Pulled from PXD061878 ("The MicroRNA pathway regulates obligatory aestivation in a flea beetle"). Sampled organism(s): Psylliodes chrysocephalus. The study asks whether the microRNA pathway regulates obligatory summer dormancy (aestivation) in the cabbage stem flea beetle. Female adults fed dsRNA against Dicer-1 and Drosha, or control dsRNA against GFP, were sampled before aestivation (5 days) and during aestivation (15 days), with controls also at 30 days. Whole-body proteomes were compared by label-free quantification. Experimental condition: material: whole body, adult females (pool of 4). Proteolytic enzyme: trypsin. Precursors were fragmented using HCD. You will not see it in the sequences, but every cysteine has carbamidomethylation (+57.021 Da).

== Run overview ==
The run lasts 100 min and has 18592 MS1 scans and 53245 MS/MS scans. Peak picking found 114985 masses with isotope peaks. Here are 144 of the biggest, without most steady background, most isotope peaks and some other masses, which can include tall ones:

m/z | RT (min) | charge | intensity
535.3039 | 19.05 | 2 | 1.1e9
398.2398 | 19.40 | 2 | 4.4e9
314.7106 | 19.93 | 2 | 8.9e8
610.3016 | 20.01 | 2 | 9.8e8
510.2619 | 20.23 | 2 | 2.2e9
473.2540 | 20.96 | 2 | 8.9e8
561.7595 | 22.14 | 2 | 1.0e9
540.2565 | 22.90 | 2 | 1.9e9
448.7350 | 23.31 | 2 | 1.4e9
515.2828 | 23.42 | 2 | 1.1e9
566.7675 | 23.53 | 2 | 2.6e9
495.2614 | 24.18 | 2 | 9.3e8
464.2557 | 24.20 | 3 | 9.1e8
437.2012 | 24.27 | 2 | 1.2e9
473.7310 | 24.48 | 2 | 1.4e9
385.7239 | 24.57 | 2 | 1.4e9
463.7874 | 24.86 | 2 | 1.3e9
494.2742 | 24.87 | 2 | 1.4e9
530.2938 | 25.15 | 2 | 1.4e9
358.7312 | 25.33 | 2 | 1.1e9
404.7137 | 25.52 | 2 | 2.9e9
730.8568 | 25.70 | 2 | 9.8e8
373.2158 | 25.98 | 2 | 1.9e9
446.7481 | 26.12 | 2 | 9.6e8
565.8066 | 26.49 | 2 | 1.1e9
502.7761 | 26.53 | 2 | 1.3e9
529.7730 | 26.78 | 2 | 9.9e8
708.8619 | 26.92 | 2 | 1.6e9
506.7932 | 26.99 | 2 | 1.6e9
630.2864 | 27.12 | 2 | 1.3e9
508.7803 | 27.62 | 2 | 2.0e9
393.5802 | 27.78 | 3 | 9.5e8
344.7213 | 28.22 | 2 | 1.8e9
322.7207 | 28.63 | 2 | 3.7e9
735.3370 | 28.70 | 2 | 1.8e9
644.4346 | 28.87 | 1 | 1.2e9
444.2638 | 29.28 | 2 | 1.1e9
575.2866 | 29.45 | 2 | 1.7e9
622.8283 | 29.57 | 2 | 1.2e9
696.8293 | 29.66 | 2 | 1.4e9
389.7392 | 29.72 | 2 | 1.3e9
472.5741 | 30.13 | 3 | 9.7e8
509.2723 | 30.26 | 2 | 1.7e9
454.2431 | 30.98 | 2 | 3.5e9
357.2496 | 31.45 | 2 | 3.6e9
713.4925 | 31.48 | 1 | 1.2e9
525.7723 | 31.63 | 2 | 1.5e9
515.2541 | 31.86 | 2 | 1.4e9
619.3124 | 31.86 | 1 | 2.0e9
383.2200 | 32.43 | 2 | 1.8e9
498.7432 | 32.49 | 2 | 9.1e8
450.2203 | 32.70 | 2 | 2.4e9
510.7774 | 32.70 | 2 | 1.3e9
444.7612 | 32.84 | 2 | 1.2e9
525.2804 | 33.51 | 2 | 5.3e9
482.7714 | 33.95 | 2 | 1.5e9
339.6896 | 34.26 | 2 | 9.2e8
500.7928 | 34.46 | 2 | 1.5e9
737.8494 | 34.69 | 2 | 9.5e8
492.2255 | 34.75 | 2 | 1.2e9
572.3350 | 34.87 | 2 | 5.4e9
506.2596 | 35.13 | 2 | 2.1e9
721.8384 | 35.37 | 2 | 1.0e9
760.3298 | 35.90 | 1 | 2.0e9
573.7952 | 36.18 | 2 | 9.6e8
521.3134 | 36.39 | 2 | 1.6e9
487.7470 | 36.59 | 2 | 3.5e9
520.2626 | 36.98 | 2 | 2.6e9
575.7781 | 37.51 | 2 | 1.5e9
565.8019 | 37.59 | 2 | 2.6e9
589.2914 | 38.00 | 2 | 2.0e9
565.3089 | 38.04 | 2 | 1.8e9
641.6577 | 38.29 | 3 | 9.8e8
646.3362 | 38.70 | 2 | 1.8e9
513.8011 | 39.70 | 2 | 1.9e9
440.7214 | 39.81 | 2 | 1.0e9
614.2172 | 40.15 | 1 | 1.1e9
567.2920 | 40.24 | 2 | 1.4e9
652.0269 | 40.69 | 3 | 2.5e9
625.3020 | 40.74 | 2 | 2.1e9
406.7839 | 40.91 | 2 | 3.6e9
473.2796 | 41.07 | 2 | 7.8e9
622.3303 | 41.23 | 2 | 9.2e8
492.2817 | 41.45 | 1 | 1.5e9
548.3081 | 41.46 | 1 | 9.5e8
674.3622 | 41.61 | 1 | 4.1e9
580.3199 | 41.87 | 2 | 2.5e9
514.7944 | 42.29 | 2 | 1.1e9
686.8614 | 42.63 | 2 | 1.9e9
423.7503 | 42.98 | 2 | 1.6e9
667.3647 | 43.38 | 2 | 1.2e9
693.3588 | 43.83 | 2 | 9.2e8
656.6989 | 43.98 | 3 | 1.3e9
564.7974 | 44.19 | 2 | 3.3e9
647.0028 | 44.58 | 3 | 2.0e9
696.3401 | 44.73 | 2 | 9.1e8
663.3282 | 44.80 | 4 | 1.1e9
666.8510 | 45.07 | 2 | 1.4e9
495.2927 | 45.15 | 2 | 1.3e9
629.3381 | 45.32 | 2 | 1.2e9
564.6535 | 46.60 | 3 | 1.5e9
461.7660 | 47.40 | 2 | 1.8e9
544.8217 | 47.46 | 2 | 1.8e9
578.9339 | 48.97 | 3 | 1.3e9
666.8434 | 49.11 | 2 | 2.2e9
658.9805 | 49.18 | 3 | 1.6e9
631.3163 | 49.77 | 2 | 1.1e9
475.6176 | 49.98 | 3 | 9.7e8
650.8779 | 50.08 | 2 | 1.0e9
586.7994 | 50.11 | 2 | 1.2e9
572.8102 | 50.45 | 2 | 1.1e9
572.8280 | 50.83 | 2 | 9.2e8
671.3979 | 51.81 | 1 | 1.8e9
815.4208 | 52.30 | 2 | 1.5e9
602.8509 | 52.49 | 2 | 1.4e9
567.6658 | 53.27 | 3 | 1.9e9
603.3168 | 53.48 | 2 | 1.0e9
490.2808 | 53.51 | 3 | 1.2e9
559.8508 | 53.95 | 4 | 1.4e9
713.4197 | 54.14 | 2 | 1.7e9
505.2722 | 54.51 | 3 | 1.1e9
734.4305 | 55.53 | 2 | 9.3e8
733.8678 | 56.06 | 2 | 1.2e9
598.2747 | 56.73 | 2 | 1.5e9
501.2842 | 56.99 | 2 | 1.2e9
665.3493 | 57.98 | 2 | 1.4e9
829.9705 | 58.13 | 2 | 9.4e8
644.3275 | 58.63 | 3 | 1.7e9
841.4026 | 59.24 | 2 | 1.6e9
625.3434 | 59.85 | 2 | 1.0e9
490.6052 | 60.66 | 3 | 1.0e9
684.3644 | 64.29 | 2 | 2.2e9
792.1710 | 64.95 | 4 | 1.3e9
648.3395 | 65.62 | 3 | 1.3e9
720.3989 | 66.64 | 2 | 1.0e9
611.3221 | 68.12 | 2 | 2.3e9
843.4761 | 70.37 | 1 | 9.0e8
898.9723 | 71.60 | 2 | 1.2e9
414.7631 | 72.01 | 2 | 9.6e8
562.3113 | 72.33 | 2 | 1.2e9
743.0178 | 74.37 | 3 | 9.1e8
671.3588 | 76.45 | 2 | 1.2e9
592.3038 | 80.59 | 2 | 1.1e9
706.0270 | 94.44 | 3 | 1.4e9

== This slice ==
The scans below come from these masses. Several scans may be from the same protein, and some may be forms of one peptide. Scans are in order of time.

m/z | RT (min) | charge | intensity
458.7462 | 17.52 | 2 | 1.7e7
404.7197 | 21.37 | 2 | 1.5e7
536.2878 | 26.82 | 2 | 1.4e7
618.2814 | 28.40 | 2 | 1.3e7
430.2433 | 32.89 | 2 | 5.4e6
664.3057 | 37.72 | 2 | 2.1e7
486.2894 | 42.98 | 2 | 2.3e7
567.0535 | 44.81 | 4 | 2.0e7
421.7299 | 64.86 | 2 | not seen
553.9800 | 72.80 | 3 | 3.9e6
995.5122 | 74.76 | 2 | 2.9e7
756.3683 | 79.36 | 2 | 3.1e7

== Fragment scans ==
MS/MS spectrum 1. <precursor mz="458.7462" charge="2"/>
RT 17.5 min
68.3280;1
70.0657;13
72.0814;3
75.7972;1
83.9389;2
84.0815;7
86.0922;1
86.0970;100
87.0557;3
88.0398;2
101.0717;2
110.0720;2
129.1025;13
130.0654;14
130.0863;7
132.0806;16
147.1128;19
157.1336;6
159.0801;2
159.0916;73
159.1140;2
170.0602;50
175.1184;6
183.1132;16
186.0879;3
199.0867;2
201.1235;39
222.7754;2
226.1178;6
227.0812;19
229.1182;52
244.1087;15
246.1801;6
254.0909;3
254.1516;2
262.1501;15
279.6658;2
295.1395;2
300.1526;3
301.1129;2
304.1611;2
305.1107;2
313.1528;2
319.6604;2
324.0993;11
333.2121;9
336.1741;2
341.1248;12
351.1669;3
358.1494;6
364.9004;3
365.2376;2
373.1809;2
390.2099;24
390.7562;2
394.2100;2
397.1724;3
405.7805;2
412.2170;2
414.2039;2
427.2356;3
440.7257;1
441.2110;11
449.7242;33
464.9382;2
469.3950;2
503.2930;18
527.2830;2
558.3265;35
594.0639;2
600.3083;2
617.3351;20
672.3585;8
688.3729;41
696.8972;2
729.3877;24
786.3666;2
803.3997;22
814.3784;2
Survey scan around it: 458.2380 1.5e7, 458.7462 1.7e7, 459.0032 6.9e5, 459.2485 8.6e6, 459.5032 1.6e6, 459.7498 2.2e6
Peaks accounted for: y1+ +R (175.1184) | y2+ +S (262.1501) | y3+ +Q (390.2099) | y4+ +L (503.2930) | y5+ +N (617.3351) | y6+ +A (688.3729) | y7+ +D (803.3997) | b2+ +LD (229.1182) | b3+ +A (300.1526) | b4+ +N (414.2039) | b5+ +L (527.2830) | y3-NH3+ (373.1809) | y5-NH3+ (600.3083) | y6-NH3++ (336.1741) | y7-NH3+ (786.3666) | b4-NH3+ (397.1724) | a2+ (201.1235) | internal AN (186.0879) | internal DAN (301.1129) | imm L/I (86.0970) | imm N (87.0557) | imm D (88.0398) | imm Q (101.0717)
Interpretation: LDANLQSR - secure
From: Upstream activation factor subunit spp27 (PSYICH_LOCUS6111, A0A9P0CUJ4)

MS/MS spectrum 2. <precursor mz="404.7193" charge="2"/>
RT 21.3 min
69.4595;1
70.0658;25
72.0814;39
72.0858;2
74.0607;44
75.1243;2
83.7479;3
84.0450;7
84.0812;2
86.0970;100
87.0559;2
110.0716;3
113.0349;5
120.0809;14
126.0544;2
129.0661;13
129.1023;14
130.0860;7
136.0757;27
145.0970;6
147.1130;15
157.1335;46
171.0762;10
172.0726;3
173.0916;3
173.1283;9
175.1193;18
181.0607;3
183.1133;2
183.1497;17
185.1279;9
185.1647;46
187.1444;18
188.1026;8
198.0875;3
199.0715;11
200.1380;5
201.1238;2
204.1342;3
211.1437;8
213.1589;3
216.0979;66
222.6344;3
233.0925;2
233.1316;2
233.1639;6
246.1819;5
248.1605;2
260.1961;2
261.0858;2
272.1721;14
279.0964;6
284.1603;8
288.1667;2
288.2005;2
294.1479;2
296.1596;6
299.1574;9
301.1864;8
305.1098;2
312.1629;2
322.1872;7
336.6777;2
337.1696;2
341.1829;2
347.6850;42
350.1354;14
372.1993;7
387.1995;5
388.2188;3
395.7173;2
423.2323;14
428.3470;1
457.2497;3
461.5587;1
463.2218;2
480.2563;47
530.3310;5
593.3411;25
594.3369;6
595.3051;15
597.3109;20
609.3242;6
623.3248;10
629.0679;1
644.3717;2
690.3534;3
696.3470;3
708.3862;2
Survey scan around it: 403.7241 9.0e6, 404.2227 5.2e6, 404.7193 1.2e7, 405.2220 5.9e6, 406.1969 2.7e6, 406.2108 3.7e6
Peaks accounted for: y1+ +R (175.1193) | y2+ +F (322.1872) | y3+ +T (423.2323) | y4+ +G (480.2563) | y5+ +L (593.3411) | b2+ +TN (216.0979) | y5-H2O++ (288.1667) | y6-NH3+ (690.3534) | b2-H2O+ (198.0875) | b2-NH3+ (199.0715) | a1+ (74.0607) | a2+ (188.1026) | a3+ (301.1864) | p-H2O++ (395.7173) | imm L/I (86.0970) | imm N (87.0559) | imm F (120.0809)
Interpretation: TNLGTFR - favoured
From: Enolase (PSYICH_LOCUS1962, A0A9P0CL10), if the peptide is right

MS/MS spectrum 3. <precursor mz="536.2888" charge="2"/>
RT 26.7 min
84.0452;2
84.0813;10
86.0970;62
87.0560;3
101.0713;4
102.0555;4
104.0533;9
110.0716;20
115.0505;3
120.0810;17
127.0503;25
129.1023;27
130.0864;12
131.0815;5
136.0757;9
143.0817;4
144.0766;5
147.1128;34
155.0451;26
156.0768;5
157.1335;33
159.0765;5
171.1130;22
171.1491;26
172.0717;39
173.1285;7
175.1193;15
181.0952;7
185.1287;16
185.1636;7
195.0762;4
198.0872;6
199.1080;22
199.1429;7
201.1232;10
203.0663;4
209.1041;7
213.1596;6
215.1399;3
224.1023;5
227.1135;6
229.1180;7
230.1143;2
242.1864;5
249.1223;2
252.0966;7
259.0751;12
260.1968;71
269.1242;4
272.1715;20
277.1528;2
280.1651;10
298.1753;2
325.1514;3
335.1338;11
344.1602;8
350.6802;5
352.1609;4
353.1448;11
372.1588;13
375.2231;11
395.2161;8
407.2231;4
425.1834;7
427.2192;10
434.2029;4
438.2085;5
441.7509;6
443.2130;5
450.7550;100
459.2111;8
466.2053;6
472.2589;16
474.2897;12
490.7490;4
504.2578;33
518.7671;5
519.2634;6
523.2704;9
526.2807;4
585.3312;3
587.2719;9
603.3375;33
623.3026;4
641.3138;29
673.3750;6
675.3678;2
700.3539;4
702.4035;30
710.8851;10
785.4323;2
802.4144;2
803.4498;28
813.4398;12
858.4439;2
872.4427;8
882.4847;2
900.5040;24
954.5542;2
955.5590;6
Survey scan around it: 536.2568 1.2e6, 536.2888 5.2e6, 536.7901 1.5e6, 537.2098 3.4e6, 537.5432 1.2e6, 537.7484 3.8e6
Peaks accounted for: y1+ +K (147.1128) | y2+ +I (260.1968) | y3+ +D (375.2231) | y4+ +V (474.2897) | y5+ +E (603.3375) | y6+ +V (702.4035) | y7+ +T (803.4498) | y8+ +P (900.5040) | y8++ (450.7550) | b2+ +GN (172.0717) | b3+ +P (269.1242) | y1-H2O+ (129.1023) | y1-NH3+ (130.0864) | y2-H2O+ (242.1864) | y8-H2O+ (882.4847) | y8-H2O++ (441.7509) | b2-NH3+ (155.0451) | b3-NH3+ (252.0966) | b4-H2O+ (352.1609) | b4-NH3+ (353.1448) | a2+ (144.0766) | internal PT-CO (171.1130) | internal TV-CO (173.1285) | internal PT-H2O (181.0952) | internal PT (199.1080) | internal TV (201.1232) | internal VE (229.1180) | internal PTV-H2O (280.1651) | internal PTV (298.1753) | internal PTVE (427.2192) | internal VEVD (443.2130) | internal PTVEVD (641.3138) | imm E-H2O (84.0452) | imm K-NH3 (84.0813) | imm L/I (86.0970) | imm N (87.0560) | imm E (102.0555)
Interpretation: GNPTVEVDIK - secure
From: Enolase (PSYICH_LOCUS1962, A0A9P0CL10)

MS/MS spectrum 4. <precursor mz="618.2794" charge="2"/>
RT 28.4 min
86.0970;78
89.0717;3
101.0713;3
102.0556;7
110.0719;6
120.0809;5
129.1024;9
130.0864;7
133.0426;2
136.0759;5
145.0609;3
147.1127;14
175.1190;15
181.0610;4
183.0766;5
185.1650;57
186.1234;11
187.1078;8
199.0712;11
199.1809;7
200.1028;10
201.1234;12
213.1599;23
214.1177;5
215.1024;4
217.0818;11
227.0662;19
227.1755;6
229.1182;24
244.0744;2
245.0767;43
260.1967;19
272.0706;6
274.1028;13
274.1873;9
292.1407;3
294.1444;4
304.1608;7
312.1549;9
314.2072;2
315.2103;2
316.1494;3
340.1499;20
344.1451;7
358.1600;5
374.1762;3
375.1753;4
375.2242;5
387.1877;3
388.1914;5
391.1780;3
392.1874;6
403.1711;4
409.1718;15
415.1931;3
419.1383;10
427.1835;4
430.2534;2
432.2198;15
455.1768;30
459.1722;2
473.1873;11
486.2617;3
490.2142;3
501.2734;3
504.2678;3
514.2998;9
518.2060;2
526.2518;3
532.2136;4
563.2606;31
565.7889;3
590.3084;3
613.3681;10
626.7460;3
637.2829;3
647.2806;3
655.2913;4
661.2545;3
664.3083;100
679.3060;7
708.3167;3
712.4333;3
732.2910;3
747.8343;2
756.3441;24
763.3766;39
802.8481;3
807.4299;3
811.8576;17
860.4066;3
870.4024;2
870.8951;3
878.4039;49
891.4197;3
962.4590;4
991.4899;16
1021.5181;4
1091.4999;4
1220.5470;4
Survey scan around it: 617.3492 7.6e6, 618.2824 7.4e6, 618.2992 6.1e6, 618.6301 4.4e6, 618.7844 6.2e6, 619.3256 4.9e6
Peaks accounted for: y1+ +R (175.1190) | y2+ +E (304.1608) | y3+ +Q (432.2198) | y4+ +M (563.2606) | y5+ +T (664.3083) | y6+ +V (763.3766) | y7+ +D (878.4039) | y8+ +L (991.4899) | b2+ +ED (245.0767) | b3+ +L (358.1600) | b4+ +D (473.1873) | y3-NH3+ (415.1931) | y5-NH3+ (647.2806) | b2-H2O+ (227.0662) | b3-H2O+ (340.1499) | b4-H2O+ (455.1768) | b6-H2O+ (655.2913) | a1+ (102.0556) | a2+ (217.0818) | internal DV-CO (187.1078) | internal VT (201.1234) | internal DV (215.1024) | internal DL (229.1182) | internal DVT (316.1494) | internal DLD (344.1451) | imm L/I (86.0970) | imm Q (101.0713)
Interpretation: EDLDVTMQER - probable
From: Enolase (PSYICH_LOCUS1962, A0A9P0CL10)

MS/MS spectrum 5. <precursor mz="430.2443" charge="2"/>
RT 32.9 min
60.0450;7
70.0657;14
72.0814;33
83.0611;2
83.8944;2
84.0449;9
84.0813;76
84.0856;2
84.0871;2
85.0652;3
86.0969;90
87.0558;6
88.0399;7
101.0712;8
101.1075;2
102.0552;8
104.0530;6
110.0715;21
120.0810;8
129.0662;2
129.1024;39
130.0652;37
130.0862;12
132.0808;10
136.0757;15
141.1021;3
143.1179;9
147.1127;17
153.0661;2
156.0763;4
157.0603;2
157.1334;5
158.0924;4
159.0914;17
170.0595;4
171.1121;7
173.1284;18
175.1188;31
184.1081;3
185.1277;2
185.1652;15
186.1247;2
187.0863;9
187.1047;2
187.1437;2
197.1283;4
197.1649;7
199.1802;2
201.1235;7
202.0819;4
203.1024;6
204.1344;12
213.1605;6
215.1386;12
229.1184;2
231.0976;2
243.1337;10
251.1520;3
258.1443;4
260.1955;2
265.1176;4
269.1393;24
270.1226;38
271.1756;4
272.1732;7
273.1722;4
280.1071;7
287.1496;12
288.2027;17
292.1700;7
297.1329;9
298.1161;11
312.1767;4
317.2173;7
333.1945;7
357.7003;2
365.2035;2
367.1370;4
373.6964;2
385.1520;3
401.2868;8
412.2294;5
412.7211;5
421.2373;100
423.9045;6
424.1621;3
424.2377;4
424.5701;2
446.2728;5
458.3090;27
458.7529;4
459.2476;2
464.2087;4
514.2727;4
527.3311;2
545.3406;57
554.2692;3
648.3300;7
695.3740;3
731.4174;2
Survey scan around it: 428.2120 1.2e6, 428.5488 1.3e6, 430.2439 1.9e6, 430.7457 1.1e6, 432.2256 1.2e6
Peaks accounted for: y1+ +R (175.1188) | y2+ +L (288.2027) | y3+ +L (401.2868) | y4+ +G (458.3090) | y5+ +S (545.3406) | y5++ (273.1722) | y6+ +W (731.4174) | y1-NH3+ (158.0924) | y2-NH3+ (271.1756) | y5-H2O+ (527.3311) | y6-NH3++ (357.7003) | b2-H2O+ (297.1329) | b2-NH3+ (298.1161) | b3-NH3+ (385.1520) | b5-H2O+ (554.2692) | a1+ (101.0712) | a2+ (287.1496) | p-H2O++ (421.2373) | internal SGL (258.1443) | imm S (60.0450) | imm Q-NH3 (84.0449) | imm L/I (86.0969) | imm W (159.0914)
Interpretation: QWSGLLR - secure
From: Phospholipid scramblase (PSYICH_LOCUS4469, A0A9P0CQ43)

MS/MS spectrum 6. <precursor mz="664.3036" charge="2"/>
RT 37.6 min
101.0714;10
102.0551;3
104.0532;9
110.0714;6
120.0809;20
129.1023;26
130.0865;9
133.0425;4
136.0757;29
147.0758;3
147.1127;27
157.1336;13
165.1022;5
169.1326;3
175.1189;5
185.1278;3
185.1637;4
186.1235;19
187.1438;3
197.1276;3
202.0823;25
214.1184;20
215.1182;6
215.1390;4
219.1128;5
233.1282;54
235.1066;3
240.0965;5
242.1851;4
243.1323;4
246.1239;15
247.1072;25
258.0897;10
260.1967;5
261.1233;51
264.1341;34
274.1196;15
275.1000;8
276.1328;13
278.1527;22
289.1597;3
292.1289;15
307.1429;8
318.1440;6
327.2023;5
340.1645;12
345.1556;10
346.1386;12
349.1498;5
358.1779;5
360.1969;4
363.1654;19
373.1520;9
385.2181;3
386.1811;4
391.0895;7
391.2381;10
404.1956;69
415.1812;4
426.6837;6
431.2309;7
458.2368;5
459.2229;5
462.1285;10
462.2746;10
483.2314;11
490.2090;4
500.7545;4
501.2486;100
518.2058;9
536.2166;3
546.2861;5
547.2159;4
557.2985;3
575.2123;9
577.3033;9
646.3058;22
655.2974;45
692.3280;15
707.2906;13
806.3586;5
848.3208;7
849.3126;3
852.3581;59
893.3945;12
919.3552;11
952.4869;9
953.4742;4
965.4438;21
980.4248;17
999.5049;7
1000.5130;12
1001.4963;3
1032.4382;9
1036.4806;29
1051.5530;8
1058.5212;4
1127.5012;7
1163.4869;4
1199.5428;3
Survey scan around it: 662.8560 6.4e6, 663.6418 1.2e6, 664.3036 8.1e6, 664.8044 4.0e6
Peaks accounted for: y1+ +K (147.1127) | y2+ +M (278.1527) | y3+ +L (391.2381) | y4+ +A (462.2746) | y5+ +D (577.3033) | y6+ +D (692.3280) | y7+ +C (852.3581) | y7++ (426.6837) | y8+ +I (965.4438) | y9+ +A (1036.4806) | y10+ +Y (1199.5428) | b2+ +QY (292.1289) | b3+ +A (363.1654) | y1-H2O+ (129.1023) | y1-NH3+ (130.0865) | y2-NH3+ (261.1233) | b2-H2O+ (274.1196) | b2-NH3+ (275.1000) | b3-H2O+ (345.1556) | b3-NH3+ (346.1386) | b4-H2O+ (458.2368) | b4-NH3+ (459.2229) | b7-H2O+ (848.3208) | b7-NH3+ (849.3126) | b8-H2O+ (919.3552) | b9-H2O+ (1032.4382) | b10-H2O+ (1163.4869) | a1+ (101.0714) | a2+ (264.1341) | p-H2O++ (655.2974) | internal AI-CO (157.1336) | internal AI (185.1278) | internal YA (235.1066) | internal CDD (391.0895) | internal DDAL (415.1812) | internal CDDA (462.1285) | imm M (104.0532) | imm C(cam) (133.0425) | imm Y (136.0757)
Interpretation: QYAICDDALMK - secure
From: Upstream activation factor subunit spp27 (PSYICH_LOCUS6111, A0A9P0CUJ4)

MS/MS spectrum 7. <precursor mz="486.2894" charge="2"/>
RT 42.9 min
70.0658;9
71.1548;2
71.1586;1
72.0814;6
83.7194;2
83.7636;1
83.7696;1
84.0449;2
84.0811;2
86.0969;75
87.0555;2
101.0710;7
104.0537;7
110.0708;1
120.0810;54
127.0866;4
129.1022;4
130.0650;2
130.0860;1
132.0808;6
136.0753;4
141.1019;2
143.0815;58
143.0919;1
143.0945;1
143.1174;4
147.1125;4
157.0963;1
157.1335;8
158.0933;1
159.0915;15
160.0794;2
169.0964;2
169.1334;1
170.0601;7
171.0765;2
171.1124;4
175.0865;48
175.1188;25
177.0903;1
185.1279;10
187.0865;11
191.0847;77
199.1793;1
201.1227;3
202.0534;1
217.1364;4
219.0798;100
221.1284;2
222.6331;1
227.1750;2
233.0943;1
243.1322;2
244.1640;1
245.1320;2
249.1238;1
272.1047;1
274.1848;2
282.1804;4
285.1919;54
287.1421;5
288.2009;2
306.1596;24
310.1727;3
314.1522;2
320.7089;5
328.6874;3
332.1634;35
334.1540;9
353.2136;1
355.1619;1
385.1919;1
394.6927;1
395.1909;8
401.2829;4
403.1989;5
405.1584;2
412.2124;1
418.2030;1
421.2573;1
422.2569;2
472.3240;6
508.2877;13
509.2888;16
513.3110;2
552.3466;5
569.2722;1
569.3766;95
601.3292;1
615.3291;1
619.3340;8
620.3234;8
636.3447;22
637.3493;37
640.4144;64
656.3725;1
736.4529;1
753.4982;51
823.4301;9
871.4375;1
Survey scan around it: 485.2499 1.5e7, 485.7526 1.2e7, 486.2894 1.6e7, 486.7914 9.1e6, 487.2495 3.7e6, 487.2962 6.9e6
Peaks accounted for: y1+ +R (175.1188) | y2+ +L (288.2009) | y3+ +L (401.2829) | y4+ +A (472.3240) | y5+ +P (569.3766) | y5++ (285.1919) | y6+ +A (640.4144) | y6++ (320.7089) | y7+ +I (753.4982) | b2+ +SM (219.0798) | b3+ +I (332.1634) | b4+ +A (403.1989) | y1-NH3+ (158.0933) | y5-NH3+ (552.3466) | b3-H2O+ (314.1522) | b4-H2O+ (385.1919) | a2+ (191.0847) | internal AP-CO (141.1019) | internal IA-CO (157.1335) | internal AP (169.0964) | internal IA (185.1279) | internal LL-CO (199.1793) | internal MI-CO (217.1364) | internal LL (227.1750) | internal MI (245.1320) | internal IAP (282.1804) | imm P (70.0658) | imm L/I (86.0969) | imm M (104.0537)
Interpretation: SMIAPALLR - secure
From: Enolase (PSYICH_LOCUS1962, A0A9P0CL10)

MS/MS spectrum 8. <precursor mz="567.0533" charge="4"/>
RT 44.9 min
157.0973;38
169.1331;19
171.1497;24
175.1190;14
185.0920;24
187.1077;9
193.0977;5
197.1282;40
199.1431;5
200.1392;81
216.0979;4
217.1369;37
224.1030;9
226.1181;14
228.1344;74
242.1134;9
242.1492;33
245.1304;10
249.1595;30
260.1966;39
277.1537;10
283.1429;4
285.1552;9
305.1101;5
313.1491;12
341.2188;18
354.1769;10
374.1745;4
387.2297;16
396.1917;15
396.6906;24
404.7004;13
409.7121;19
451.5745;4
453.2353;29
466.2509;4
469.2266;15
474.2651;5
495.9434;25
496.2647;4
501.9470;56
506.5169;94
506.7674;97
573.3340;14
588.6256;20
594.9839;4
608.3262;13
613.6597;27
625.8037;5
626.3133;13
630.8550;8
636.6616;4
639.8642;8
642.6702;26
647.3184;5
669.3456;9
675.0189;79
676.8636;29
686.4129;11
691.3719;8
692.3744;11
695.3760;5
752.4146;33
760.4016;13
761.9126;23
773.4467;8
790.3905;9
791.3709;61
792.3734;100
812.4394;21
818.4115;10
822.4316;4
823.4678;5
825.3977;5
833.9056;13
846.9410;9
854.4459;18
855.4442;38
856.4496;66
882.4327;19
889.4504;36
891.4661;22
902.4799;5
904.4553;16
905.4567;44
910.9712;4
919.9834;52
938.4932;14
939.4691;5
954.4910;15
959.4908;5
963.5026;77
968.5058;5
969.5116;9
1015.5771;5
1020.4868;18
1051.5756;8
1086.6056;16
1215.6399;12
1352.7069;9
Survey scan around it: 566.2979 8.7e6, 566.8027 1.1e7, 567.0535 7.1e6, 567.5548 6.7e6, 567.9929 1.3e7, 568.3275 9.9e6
Peaks accounted for: y2+ +IK (260.1966) | y6+ (773.4467) | y6++ (387.2297) | y7+ +E (902.4799) | y8+ +L (1015.5771) | y9+ +A (1086.6056) | y10+ +E (1215.6399) | y10++ (608.3262) | y11+ +H (1352.7069) | y11++ (676.8636) | y11+++ (451.5745) | y13++ +GI (761.9126) | y14++ +T (812.4394) | y16++ +AS (891.4661) | y17++ +G (919.9834) | y17+++ (613.6597) | y18++ +S (963.5026) | y18+++ (642.6702) | y19+++ +P (675.0189) | y19++++ (506.5169) | b3+ +AAV (242.1492) | b19++ (938.4932) | y15-H2O++ (846.9410) | y17-H2O++ (910.9712) | y18-H2O++ (954.4910) | internal SGA (216.0979) | internal PSG-H2O (224.1030) | internal PSG (242.1134) | internal PSGA (313.1491) | y19++++ 13C (506.7674)
Interpretation: AAVPSGASTGIHEALELRDEIK picked at isotope +1 - secure
From: Enolase (PSYICH_LOCUS1962, A0A9P0CL10)

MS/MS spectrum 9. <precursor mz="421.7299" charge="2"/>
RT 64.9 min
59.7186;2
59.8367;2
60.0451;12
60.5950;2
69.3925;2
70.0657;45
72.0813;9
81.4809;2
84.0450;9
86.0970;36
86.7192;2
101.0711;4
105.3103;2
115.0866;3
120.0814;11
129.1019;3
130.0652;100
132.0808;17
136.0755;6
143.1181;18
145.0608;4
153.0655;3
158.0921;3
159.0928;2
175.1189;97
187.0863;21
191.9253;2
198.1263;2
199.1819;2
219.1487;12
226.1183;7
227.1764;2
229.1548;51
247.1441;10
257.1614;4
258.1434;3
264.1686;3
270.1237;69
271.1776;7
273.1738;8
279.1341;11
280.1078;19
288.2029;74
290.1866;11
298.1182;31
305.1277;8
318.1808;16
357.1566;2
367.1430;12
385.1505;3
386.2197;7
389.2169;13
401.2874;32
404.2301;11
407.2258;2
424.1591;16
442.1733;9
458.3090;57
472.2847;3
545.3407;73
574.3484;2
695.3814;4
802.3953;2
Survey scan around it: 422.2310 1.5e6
Compared with scan 5, the neutral mass is about 17.03 Da lighter. The peaks in common include that scan's y1+, y2+, y3+, y4+, y5+ and y5++.
Peaks accounted for: y1+ +R (175.1189) | y2+ +L (288.2029) | y3+ +L (401.2874) | y4+ +G (458.3090) | y5+ +S (545.3407) | y5++ (273.1738) | b2+ +(pyro)-QW (298.1182) | b3+ +S (385.1505) | b4+ +G (442.1733) | y1-NH3+ (158.0921) | y2-NH3+ (271.1776) | y5-H2O++ (264.1686) | b2-H2O+ (280.1078) | b3-H2O+ (367.1430) | b4-H2O+ (424.1591) | a1+ (84.0450) | a2+ (270.1237) | a3+ (357.1566) | internal SG (145.0608) | internal LL-CO (199.1819) | internal LL (227.1764) | internal SGL (258.1434) | imm S (60.0451) | imm L/I (86.0970) | imm Q (101.0711) | imm W (159.0928)
Interpretation: (pyro)-QWSGLLR - secure
From: Phospholipid scramblase (PSYICH_LOCUS4469, A0A9P0CQ43)

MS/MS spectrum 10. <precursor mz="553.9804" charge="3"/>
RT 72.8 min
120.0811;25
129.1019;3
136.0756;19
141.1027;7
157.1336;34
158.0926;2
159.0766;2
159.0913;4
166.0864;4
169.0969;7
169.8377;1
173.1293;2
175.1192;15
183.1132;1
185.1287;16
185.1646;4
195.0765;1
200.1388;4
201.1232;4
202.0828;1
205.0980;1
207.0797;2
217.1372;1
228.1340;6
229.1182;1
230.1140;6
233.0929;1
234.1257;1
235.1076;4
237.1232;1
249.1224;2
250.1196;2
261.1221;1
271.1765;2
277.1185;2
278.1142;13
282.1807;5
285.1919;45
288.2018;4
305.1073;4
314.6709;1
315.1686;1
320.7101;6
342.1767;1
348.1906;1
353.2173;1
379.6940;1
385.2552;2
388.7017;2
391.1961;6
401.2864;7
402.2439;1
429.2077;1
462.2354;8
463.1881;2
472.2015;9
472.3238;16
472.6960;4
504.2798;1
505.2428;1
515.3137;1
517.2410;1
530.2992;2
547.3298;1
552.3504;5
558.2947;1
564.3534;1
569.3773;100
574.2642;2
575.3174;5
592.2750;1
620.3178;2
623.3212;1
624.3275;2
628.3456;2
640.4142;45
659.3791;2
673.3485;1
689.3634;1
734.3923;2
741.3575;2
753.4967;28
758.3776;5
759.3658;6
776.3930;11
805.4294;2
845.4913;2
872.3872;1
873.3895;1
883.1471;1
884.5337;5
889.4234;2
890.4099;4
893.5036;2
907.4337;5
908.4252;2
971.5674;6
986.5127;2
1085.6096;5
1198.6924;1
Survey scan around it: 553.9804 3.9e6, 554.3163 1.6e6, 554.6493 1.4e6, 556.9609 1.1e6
Against scan 7, this peptide measures about 688.36 Da heavier. The peaks in common include scan 7's y2+, y3+, y4+, y5+, y5++, y6+, y6++ and y7+. Shifted by that mass: that scan's b2+ to 907.4337 (b8+ here).
Peaks accounted for: y1+ +R (175.1192) | y2+ +L (288.2018) | y3+ +L (401.2864) | y4+ +A (472.3238) | y5+ +P (569.3773) | y5++ (285.1919) | y6+ +A (640.4142) | y6++ (320.7101) | y7+ +I (753.4967) | y8+ +M (884.5337) | y9+ +S (971.5674) | y10+ +N (1085.6096) | y11+ +I (1198.6924) | y14+++ +IYN (530.2992) | b2+ +AI (185.1287) | b3+ +Y (348.1906) | b4+ +N (462.2354) | b5+ +I (575.3174) | b6+ +N (689.3634) | b7+ +S (776.3930) | b8+ +M (907.4337) | y1-NH3+ (158.0926) | y2-NH3+ (271.1765) | y5-NH3+ (552.3504) | b5-NH3+ (558.2947) | b7-H2O+ (758.3776) | b7-NH3+ (759.3658) | b8-H2O+ (889.4234) | b8-NH3+ (890.4099) | a2+ (157.1336) | internal AP-CO (141.1027) | internal AP (169.0969) | internal NI-CO (200.1388) | internal NS (202.0828) | internal NI (228.1340) | internal YN-CO (250.1196) | internal YN (278.1142) | internal IAP (282.1807) | internal INS (315.1686) | internal NIN (342.1767) | internal IAPA (353.2173) | internal IYN (391.1961) | internal NINS (429.2077) | internal IYNI (504.2798) | internal YNIN (505.2428) | imm Y (136.0756)
Interpretation: AIYNINSMIAPALLR - secure
From: Enolase (PSYICH_LOCUS1962, A0A9P0CL10)

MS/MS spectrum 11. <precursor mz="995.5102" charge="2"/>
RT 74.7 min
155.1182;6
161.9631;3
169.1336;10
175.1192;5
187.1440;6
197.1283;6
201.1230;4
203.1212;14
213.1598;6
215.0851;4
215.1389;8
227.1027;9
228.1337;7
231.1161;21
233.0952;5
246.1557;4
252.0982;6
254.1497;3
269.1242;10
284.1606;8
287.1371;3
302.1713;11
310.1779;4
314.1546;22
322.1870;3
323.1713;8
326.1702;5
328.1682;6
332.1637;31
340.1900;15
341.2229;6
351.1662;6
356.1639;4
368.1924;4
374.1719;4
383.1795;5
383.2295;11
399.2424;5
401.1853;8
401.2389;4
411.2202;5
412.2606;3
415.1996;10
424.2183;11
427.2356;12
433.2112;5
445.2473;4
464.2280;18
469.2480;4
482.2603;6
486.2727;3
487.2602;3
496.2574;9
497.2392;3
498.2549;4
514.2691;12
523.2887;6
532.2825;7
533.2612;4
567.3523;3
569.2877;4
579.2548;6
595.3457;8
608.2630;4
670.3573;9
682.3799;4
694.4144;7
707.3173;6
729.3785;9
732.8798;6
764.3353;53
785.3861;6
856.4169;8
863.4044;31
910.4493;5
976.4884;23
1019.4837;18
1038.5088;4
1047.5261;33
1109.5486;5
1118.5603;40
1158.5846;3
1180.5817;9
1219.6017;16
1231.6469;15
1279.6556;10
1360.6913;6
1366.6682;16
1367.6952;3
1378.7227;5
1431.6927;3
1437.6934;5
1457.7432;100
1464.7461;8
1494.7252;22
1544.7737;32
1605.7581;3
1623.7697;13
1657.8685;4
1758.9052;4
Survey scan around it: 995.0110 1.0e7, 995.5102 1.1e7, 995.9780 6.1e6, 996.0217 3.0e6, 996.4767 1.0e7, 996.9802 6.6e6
Peaks accounted for: y1+ +R (175.1192) | y2+ +A (246.1557) | y4+ +SM (464.2280) | y5+ +D (579.2548) | y6+ +Q (707.3173) | y7+ +G (764.3353) | y8+ +V (863.4044) | y9+ +L (976.4884) | y10+ +A (1047.5261) | y11+ +A (1118.5603) | y12+ +L (1231.6469) | y13+ +E (1360.6913) | y14+ +P (1457.7432) | y14++ (729.3785) | y15+ +S (1544.7737) | y16+ +L (1657.8685) | y17+ +T (1758.9052) | b2+ +VM (231.1161) | b3+ +T (332.1637) | b4+ +L (445.2473) | b5+ +S (532.2825) | b3-H2O+ (314.1546) | b4-H2O+ (427.2356) | b5-H2O+ (514.2691) | a2+ (203.1212) | internal TL-CO (187.1440) | internal TL-H2O (197.1283) | internal LS (201.1230) | internal LV (213.1598) | internal MT-H2O (215.0851) | internal TL (215.1389) | internal PE (227.1027) | internal MT (233.0952) | internal TLS-H2O (284.1606) | internal TLS (302.1713) | internal MTLS (433.2112) | internal PELAA (482.2603) | internal PELAAL (595.3457)
Interpretation: VMTLSPELAALVGQDSMAR picked at isotope +1 - secure
From: Upstream activation factor subunit spp27 (PSYICH_LOCUS6111, A0A9P0CUJ4)

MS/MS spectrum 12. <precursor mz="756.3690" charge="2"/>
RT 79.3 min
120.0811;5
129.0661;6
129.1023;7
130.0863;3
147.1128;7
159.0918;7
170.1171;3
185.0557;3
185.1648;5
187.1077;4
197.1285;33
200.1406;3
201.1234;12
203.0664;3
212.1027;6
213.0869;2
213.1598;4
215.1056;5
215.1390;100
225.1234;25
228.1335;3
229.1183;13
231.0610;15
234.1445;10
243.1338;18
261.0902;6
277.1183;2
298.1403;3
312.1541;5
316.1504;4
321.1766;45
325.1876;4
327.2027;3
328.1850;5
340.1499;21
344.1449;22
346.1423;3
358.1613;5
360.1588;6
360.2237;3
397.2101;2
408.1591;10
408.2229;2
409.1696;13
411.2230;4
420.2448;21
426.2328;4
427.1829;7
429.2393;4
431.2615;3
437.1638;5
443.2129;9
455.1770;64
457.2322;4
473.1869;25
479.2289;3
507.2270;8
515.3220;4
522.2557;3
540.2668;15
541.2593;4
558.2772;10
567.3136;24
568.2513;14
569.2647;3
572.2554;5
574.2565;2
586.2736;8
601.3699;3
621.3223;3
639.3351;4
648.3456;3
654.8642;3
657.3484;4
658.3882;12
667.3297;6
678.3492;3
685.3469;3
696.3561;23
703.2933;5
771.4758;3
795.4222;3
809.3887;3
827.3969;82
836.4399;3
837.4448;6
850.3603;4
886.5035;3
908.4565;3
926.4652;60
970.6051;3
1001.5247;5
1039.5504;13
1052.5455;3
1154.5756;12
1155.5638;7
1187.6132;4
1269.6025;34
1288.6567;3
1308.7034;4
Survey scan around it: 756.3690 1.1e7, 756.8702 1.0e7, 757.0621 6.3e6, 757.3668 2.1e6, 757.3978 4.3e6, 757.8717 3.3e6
Peaks accounted for: y1+ +K (147.1128) | y2+ +S (234.1445) | y3+ +S (321.1766) | y4+ +V (420.2448) | y5+ +F (567.3136) | y6+ +E (696.3561) | y7+ +M (827.3969) | y8+ +V (926.4652) | y9+ +L (1039.5504) | y10+ +D (1154.5756) | y11+ +D (1269.6025) | b2+ +EI (243.1338) | b3+ +D (358.1613) | b4+ +D (473.1869) | b5+ +L (586.2736) | b6+ +V (685.3469) | y1-H2O+ (129.1023) | y1-NH3+ (130.0863) | y6-H2O+ (678.3492) | y7-H2O+ (809.3887) | y8-H2O+ (908.4565) | b2-H2O+ (225.1234) | b3-H2O+ (340.1499) | b4-H2O+ (455.1770) | b6-H2O+ (667.3297) | a2+ (215.1390) | internal LV-CO (185.1648) | internal VS (187.1077) | internal ID-CO (201.1234) | internal DD-CO (203.0664) | internal LV (213.1598) | internal ID (229.1183) | internal DD (231.0610) | internal ME (261.0902) | internal EF (277.1183) | internal DLV (328.1850) | internal IDD (344.1449) | internal VME (360.1588) | internal MEF (408.1591) | internal DDLV (443.2129) | internal IDDL (457.2322) | internal VMEF (507.2270) | imm F (120.0811)
Interpretation: EIDDLVMEFVSSK - secure
From: Upstream activation factor subunit spp27 (PSYICH_LOCUS6111, A0A9P0CUJ4)
Probable co-eluting peptide: ETVVEVPNITWDDIGGLANVK (3+, m/z 757.06): y3+ (360.2237) | y4+ (431.2615) | b5+ (558.2772) | y6+ (601.3699) | b6+ (657.3484) | y7+ (658.3882) | y8+ (771.4758) | y9+ (886.5035) | y10+ (1001.5247) | y11+ (1187.6132) | y12+ (1288.6567)

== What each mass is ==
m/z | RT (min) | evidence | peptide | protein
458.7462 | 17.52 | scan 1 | LDANLQSR | Upstream activation factor subunit spp27 (A0A9P0CUJ4)
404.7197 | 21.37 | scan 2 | TNLGTFR (uncertain) | Enolase (A0A9P0CL10), if the peptide is right
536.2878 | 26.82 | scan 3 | GNPTVEVDIK | Enolase (A0A9P0CL10)
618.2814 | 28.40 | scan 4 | EDLDVTMQER | Enolase (A0A9P0CL10)
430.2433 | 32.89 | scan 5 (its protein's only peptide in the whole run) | QWSGLLR | Phospholipid scramblase (A0A9P0CQ43) (rests on one peptide)
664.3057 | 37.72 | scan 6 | QYAICDDALMK | Upstream activation factor subunit spp27 (A0A9P0CUJ4)
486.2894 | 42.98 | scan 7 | SMIAPALLR | Enolase (A0A9P0CL10)
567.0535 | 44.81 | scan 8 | AAVPSGASTGIHEALELRDEIK picked at isotope +1 | Enolase (A0A9P0CL10)
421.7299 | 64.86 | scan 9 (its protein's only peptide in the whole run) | (pyro)-QWSGLLR | Phospholipid scramblase (A0A9P0CQ43) (rests on one peptide)
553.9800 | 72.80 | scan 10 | AIYNINSMIAPALLR | Enolase (A0A9P0CL10)
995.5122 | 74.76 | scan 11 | VMTLSPELAALVGQDSMAR picked at isotope +1 | Upstream activation factor subunit spp27 (A0A9P0CUJ4)
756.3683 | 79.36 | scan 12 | EIDDLVMEFVSSK | Upstream activation factor subunit spp27 (A0A9P0CUJ4)

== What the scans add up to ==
- Scans 1, 6, 11 and 12: 4 peptides of Upstream activation factor subunit spp27 (PSYICH_LOCUS6111, A0A9P0CUJ4). These scans cover residues 38-45, 48-60, 183-201 and 224-234 of its 256 residues.
- Scans 3, 4, 7, 8 and 10: 5 peptides of Enolase (PSYICH_LOCUS1962, A0A9P0CL10). These scans cover residues 27-36, 44-65 and 76-100 of its 444 residues. Scan 2 may belong here too.